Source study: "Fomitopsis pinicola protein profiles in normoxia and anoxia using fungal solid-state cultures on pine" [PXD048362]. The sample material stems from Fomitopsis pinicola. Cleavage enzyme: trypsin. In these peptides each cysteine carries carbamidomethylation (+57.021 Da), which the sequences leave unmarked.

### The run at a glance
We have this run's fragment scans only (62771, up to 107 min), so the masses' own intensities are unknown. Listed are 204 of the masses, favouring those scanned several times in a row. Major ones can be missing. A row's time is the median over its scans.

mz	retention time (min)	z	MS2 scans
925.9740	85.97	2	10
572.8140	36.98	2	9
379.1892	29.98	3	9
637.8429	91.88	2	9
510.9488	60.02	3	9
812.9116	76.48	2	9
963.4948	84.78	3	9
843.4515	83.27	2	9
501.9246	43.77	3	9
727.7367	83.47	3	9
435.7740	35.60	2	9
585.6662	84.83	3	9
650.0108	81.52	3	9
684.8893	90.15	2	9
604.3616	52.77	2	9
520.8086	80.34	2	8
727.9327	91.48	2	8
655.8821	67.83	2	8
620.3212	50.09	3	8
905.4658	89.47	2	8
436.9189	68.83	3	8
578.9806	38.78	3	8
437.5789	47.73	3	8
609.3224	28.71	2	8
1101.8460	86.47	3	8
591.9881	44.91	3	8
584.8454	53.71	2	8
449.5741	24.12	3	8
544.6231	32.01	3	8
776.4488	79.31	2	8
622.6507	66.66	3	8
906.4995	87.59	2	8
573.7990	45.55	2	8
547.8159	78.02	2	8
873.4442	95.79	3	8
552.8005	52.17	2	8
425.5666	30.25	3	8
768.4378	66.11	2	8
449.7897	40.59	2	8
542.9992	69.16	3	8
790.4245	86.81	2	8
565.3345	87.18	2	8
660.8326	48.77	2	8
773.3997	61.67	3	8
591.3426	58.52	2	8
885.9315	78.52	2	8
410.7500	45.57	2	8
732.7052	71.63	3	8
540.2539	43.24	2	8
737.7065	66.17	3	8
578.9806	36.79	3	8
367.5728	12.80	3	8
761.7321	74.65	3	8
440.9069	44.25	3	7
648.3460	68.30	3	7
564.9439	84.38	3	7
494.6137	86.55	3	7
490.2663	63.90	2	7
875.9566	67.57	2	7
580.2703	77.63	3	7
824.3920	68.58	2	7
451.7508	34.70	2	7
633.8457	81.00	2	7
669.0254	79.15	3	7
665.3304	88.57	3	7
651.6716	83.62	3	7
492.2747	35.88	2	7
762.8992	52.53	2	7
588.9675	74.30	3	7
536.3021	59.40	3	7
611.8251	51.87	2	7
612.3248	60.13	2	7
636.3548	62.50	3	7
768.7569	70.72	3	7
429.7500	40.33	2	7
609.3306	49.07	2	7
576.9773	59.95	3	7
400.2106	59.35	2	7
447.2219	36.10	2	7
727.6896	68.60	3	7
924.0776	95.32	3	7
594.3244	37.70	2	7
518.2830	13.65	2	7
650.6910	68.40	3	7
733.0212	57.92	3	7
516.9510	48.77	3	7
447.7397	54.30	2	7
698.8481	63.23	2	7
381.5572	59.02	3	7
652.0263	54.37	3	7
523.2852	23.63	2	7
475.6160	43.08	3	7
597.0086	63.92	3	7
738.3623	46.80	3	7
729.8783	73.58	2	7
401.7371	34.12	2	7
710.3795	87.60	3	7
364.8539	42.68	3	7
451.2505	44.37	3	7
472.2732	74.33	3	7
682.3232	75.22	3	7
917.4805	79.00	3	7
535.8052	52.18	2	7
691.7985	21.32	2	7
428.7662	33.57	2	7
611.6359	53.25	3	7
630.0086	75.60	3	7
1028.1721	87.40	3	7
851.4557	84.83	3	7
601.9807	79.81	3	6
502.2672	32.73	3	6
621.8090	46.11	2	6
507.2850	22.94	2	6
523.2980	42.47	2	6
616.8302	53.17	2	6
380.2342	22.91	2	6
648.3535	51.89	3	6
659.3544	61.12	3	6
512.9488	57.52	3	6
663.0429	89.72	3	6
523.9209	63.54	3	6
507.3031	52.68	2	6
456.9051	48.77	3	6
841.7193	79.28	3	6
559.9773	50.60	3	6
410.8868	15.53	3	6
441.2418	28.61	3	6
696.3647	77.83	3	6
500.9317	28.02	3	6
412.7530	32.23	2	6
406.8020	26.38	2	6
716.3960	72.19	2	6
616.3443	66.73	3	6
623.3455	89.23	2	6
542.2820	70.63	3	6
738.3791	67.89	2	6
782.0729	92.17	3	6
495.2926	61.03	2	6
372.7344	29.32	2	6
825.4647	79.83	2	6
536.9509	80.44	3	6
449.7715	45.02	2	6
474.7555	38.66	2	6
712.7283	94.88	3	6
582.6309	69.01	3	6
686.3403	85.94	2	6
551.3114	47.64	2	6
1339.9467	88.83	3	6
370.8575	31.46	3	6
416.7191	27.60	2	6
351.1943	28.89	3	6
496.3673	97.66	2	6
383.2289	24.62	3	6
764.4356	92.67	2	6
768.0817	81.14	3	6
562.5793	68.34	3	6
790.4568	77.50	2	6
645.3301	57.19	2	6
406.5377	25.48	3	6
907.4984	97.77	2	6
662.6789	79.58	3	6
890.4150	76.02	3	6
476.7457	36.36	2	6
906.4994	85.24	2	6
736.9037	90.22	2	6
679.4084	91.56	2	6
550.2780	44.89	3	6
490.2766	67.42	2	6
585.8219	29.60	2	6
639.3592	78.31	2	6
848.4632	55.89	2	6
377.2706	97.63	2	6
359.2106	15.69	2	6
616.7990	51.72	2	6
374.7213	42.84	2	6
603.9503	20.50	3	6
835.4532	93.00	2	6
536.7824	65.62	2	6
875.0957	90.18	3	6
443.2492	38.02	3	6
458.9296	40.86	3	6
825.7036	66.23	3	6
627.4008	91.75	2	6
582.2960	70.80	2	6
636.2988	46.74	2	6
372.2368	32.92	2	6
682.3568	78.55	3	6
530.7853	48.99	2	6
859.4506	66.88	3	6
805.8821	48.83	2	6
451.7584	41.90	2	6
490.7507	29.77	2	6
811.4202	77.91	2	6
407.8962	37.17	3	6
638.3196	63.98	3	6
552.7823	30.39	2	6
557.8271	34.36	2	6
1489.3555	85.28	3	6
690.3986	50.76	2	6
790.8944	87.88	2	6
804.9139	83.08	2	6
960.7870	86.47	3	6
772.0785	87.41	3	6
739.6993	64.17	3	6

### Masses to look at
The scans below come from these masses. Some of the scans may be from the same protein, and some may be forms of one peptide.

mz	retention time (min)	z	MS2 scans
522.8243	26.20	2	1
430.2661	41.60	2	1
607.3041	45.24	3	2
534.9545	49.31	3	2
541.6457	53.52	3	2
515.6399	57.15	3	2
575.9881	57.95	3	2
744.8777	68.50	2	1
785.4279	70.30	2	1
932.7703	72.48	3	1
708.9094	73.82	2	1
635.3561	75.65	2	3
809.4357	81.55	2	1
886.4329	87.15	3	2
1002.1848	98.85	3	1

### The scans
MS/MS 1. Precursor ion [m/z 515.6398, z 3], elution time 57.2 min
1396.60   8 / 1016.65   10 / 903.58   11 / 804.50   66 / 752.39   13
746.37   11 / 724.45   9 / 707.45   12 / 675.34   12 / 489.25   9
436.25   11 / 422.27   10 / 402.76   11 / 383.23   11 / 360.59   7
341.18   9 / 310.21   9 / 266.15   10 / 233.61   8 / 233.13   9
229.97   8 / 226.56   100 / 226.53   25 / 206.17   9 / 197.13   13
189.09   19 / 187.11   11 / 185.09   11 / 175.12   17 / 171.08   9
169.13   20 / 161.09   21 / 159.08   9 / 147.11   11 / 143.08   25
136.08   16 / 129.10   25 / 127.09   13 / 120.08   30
Marked peaks:
y1 147.11
y3 422.27
y6 707.45
y7 804.50
y7^2+ 402.76
y8 903.58
y9 1016.65
b2 189.09
y1-18 129.10
b2-18 171.08
a2 161.09
internal PVL 310.21
internal SGPV 341.18
internal VPSV 383.23
immonium F 120.08
Best match: STSGPVLVPSVVFKK (99%)

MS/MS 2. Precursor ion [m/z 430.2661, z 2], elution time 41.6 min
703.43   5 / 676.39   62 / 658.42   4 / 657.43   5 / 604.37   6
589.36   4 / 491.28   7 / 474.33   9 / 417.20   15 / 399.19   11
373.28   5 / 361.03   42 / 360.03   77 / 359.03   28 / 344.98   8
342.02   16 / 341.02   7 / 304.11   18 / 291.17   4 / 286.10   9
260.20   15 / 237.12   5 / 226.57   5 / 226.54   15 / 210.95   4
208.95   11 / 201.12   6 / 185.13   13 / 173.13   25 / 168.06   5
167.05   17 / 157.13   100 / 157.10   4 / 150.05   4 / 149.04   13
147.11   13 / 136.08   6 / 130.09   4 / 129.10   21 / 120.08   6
Marked peaks:
y1 147.11
y3 291.17
y5 491.28
y6 604.37
y7 703.43
b2 157.10
y1-17 130.09
a2 129.10
Best match: GVVLSLSGK (90%)
Probable co-eluting peptide: AISDTLLK (2+), giving b2 185.13, y2 260.20, y3 373.28, y4 474.33, y5 589.36, y6 676.39

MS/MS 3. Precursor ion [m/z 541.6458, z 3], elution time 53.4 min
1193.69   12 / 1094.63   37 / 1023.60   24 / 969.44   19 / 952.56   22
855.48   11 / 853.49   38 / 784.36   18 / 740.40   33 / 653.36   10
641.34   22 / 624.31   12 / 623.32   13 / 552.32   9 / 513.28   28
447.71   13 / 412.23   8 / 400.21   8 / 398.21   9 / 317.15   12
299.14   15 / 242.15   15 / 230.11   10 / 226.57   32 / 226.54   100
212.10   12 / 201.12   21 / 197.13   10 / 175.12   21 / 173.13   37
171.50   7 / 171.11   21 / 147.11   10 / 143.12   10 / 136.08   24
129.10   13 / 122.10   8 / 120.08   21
Marked peaks:
y1 147.11
y4 412.23
y5 513.28
y6 641.34
y7 740.40
y8 853.49
y9 952.56
y10 1023.60
y11 1094.63
y12 1193.69
b2 201.12
y1-18 129.10
y6-18 623.32
y6-17 624.31
b8-18 653.36
a2 173.13
internal AV-28 143.12
internal AV 171.11
internal QT-18 212.10
internal QT 230.11
internal AVA 242.15
internal SGTA 317.15
Best match: LSGTAVAAVLVQTGHAK (99%)

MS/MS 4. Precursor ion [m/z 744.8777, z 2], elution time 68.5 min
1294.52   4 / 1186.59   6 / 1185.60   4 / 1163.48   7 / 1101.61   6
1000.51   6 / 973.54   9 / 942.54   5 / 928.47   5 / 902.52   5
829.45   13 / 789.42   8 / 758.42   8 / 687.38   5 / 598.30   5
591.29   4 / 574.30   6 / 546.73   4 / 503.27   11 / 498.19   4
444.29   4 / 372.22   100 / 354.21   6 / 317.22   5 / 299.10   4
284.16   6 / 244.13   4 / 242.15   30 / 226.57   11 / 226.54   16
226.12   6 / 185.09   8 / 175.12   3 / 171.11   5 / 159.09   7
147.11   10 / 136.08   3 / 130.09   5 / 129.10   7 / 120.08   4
Marked peaks:
y1 147.11
y3 317.22
y7 789.42
y8 902.52
y9 973.54
y11 1101.61
y1-18 129.10
y1-17 130.09
b4-18 299.10
b7-18 498.19
Best match: DGSGAGAALCALQAVK (90%)

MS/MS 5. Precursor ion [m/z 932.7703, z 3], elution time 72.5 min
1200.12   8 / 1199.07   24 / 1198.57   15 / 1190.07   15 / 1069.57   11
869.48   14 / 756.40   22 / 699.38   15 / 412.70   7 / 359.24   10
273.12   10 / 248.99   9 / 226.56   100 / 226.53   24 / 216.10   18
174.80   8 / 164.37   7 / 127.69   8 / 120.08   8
Marked peaks:
y3 359.24
y6 699.38
y7 756.40
y8 869.48
y10 1069.57
y21^2+ 1198.57
b2 216.10
b3 273.12
y21-17^2+ 1190.07
immonium F 120.08
y21^2+ iso1 1199.07
Best match: TNGQPDWQNSHFTDVEALGPQDLAR (90%)

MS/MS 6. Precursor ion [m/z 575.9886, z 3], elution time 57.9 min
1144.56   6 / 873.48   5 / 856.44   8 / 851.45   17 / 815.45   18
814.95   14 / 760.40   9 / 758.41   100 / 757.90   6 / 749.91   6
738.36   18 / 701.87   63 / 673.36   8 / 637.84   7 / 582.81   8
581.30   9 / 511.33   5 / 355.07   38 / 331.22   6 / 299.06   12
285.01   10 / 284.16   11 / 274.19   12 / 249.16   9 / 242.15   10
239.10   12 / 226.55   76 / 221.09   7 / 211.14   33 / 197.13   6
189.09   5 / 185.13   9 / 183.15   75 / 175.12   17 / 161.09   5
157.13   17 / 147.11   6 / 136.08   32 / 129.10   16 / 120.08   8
Marked peaks:
y1 175.12
y2 331.22
y10^2+ 581.30
y11^2+ 637.84
y12^2+ 673.36
y13^2+ 701.87
y14^2+ 758.41
y15^2+ 814.95
b2 211.14
y10-17 1144.56
a2 183.15
internal AL-28 157.13
internal AL 185.13
internal IGA 242.15
y15^2+ iso1 815.45
Best match: PIIGALSGVSIEEERR (99%)

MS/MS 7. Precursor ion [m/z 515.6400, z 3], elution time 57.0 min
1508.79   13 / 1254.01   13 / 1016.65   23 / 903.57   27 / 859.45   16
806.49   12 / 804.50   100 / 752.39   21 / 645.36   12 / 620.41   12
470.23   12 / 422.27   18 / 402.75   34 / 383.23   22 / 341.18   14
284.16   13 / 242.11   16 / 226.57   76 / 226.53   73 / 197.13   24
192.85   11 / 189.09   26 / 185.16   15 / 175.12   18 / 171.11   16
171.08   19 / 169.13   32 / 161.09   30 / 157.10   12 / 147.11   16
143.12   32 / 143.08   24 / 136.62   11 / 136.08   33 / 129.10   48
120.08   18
The same precursor as scan 1 and at about the same time. Recurring here: that scan's b2, y1, y7, y7^2+, y8 and y9.
Marked peaks:
y1 147.11
y5 620.41
y7 804.50
y7^2+ 402.75
y8 903.57
y9 1016.65
b2 189.09
y1-18 129.10
b2-18 171.08
a2 161.09
internal SGP 242.11
internal VPS 284.16
internal SGPV 341.18
internal VPSV 383.23
immonium F 120.08
Best match: STSGPVLVPSVVFKK (99%)

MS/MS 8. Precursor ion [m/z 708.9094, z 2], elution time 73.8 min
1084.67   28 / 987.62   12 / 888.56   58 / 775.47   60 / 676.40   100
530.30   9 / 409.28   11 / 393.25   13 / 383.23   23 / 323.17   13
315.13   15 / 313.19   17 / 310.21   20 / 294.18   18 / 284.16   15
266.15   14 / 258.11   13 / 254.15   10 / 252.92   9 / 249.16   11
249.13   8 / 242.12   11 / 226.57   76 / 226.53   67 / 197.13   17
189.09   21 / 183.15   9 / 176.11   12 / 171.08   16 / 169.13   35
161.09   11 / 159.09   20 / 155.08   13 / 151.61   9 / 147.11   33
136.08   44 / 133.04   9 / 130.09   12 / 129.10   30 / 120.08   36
Relative to scan 1, the neutral mass is about 128.09 Da lighter. The peaks in common include scan 1's b2 and y1. Moved by the same mass: that scan's y3 to 294.18 (y2 here), y7 to 676.40 (y6 here), y8 to 775.47 (y7 here), y9 to 888.56 (y8 here).
Marked peaks:
y1 147.11
y2 294.18
y3 393.25
y6 676.40
y7 775.47
y8 888.56
y9 987.62
y10 1084.67
b2 189.09
y1-18 129.10
y1-17 130.09
b2-18 171.08
b3-18 258.11
b4-18 315.13
a2 161.09
internal GP 155.08
internal PV-28 169.13
internal PV 197.13
internal SGP 242.12
internal GPV 254.15
internal VPS-18 266.15
internal VPS 284.16
internal PVL 310.21
internal VPSV 383.23
internal PSVVF 530.30
immonium F 120.08
Best match: STSGPVLVPSVVFK (99%)

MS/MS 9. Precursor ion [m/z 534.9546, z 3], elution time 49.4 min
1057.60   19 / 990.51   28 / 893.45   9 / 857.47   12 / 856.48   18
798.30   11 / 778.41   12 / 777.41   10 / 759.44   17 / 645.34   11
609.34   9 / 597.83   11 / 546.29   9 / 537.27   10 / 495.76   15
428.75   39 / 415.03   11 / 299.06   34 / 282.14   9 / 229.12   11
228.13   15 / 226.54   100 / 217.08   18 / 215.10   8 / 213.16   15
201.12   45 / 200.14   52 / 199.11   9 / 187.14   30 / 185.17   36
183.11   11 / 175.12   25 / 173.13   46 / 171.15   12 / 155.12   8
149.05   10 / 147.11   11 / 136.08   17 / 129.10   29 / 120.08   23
Marked peaks:
y1 175.12
y7 893.45
y8 990.51
y8^2+ 495.76
b2 201.12
b2-18 183.11
a2 173.13
immonium F 120.08
Best match: TVLPTTPFDNKVDR (90%)

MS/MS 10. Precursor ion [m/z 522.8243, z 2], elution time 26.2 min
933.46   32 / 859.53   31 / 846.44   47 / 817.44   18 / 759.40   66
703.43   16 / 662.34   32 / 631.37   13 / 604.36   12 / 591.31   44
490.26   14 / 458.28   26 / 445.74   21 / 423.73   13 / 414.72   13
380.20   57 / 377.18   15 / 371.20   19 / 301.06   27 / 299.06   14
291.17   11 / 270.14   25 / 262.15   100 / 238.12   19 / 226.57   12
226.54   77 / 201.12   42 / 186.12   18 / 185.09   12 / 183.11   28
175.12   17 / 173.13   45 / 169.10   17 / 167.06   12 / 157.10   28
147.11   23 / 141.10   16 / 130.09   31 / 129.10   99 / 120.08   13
Compared with scan 2, the neutral mass is about 185.12 Da heavier. The peaks in common include that scan's y1, y3, y6 and y7.
Marked peaks:
y1 147.11
y3 291.17
y6 604.36
y7 703.43
y9 859.53
b2 186.12
y1-18 129.10
y1-17 130.09
b2-17 169.10
Best match: GKGVVLSLSGK (90%)

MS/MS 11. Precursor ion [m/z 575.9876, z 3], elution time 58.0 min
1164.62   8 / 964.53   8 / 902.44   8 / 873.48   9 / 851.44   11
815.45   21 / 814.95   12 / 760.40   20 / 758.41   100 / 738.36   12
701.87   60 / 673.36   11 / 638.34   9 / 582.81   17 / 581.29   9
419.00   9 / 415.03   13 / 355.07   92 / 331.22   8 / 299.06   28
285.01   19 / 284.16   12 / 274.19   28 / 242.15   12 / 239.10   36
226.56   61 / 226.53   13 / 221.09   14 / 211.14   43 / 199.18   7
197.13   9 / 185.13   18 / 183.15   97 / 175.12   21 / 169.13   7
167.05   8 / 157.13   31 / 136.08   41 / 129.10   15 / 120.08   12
The same precursor as scan 6 and at about the same time. Shared peaks include that scan's b2, y1, y2, y10^2+, y12^2+, y13^2+, y14^2+ and y15^2+.
Marked peaks:
y1 175.12
y2 331.22
y10^2+ 581.29
y12^2+ 673.36
y13^2+ 701.87
y14^2+ 758.41
y15^2+ 814.95
b2 211.14
a2 183.15
internal IGA 242.15
y15^2+ iso1 815.45
Best match: PIIGALSGVSIEEERR (90%)

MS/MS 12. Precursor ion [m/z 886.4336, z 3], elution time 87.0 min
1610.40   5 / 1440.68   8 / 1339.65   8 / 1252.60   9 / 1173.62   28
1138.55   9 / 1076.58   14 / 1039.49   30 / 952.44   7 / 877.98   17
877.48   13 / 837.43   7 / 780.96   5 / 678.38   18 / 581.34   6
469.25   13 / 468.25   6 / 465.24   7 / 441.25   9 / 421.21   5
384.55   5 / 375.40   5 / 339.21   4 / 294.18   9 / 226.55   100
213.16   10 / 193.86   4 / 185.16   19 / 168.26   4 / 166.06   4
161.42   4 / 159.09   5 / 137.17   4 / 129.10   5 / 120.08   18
Marked peaks:
y6 837.43
y7 952.44
y8 1039.49
y9 1138.55
y10 1252.60
y11 1339.65
y12 1440.68
b2 213.16
a2 185.16
immonium F 120.08
immonium W 159.09
Best match: IVFGSSPSTAAQATSNVSDWYELAR (90%)

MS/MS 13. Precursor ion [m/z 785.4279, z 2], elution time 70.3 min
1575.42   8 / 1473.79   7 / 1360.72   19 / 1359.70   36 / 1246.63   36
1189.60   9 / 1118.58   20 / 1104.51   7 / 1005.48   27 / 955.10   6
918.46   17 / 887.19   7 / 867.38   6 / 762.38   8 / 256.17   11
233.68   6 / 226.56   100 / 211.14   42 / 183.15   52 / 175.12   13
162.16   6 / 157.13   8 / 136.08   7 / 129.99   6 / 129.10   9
Marked peaks:
y1 175.12
y6 762.38
y8 918.46
y9 1005.48
y10 1118.58
y11 1189.60
y12 1246.63
y13 1359.70
b2 211.14
a2 183.15
Best match: PIIGALSGVSIEEER (99%)

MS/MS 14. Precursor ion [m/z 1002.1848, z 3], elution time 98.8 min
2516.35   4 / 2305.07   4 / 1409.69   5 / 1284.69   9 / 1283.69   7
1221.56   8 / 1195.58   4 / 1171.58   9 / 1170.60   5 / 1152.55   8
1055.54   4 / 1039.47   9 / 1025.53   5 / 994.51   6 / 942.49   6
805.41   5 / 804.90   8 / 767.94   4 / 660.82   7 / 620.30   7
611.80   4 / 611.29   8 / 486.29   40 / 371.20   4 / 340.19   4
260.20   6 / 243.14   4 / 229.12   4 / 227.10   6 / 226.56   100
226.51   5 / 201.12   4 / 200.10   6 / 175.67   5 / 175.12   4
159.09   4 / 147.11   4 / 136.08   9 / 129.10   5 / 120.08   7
Marked peaks: -
Best match: none found

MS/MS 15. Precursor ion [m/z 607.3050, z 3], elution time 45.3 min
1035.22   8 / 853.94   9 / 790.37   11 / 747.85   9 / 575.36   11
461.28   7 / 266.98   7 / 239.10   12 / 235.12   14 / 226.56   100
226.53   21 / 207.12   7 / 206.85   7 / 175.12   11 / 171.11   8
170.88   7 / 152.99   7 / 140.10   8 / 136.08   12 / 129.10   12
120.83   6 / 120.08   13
Marked peaks: -
Best match: unknown

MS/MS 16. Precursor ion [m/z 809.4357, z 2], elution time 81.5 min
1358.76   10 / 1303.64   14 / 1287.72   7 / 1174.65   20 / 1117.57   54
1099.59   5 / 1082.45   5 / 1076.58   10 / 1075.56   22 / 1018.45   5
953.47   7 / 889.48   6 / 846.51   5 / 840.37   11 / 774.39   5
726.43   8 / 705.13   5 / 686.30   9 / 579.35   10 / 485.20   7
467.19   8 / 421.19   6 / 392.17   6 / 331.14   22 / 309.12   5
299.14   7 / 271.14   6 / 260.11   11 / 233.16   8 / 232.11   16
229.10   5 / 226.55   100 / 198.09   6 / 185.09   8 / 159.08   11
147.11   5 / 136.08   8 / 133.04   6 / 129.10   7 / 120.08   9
Marked peaks:
y8 846.51
y10 1075.56
y11 1174.65
y12 1287.72
y13 1358.76
b2 260.11
b3 331.14
a1 133.04
a2 232.11
Best match: CVALVNDTVGTLLSR (90%)
Probable co-eluting peptide: GGTTGEPMYFFATIK (2+), giving y1 147.11, y5 579.35, y7 889.48, y9 1117.57, y11 1303.64

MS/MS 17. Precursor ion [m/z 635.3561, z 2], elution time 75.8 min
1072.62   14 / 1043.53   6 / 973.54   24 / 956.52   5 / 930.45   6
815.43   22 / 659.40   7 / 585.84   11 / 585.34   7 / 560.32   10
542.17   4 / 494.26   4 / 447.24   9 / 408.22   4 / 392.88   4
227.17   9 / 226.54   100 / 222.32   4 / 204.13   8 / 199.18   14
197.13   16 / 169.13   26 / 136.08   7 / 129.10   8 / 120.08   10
Marked peaks:
y7 815.43
y7^2+ 408.22
y8 930.45
y9 1043.53
b2 227.17
a2 199.18
Best match: LLLDPEDVSLR (90%)

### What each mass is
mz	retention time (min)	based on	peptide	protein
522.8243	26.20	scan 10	GKGVVLSLSGK	Uncharacterized protein (S8DST3)
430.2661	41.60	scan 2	GVVLSLSGK	Uncharacterized protein (S8DST3)
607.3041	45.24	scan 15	unlabelled	-
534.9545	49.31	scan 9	TVLPTTPFDNKVDR	Phosphotransferase (S8FY32)
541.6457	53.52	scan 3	LSGTAVAAVLVQTGHAK	Phosphotransferase (S8FY32)
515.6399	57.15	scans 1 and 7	STSGPVLVPSVVFKK	Uncharacterized protein (S8DST3)
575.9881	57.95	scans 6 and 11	PIIGALSGVSIEEERR	Phosphotransferase (S8FY32)
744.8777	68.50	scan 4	DGSGAGAALCALQAVK	Phosphotransferase (S8FY32)
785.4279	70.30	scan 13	PIIGALSGVSIEEER	Phosphotransferase (S8FY32)
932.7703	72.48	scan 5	TNGQPDWQNSHFTDVEALGPQDLAR	Phosphotransferase (S8FY32)
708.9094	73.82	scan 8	STSGPVLVPSVVFK	Uncharacterized protein (S8DST3)
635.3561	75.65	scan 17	LLLDPEDVSLR	Phosphotransferase (S8FY32)
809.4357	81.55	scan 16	CVALVNDTVGTLLSR	Phosphotransferase (S8FY32)
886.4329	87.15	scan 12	IVFGSSPSTAAQATSNVSDWYELAR	Uncharacterized protein (S8DST3)
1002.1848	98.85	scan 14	unlabelled	-

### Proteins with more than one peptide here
- Scans 1, 2, 7, 8, 10 and 12: 5 peptides of Uncharacterized protein (FOMPIDRAFT_66542, S8DST3, Fomitopsis schrenkii). These scans cover residues 285-295, 341-355 and 498-522 of its 548 residues.
- Scans 3, 4, 5, 6, 9, 11, 13, 16 and 17: 8 peptides of Phosphotransferase (FOMPIDRAFT_1022483, S8FY32, Fomitopsis schrenkii). These scans cover residues 2-17, 212-226, 283-296, 372-396, 408-418, 437-453 and 507-522 of its 525 residues.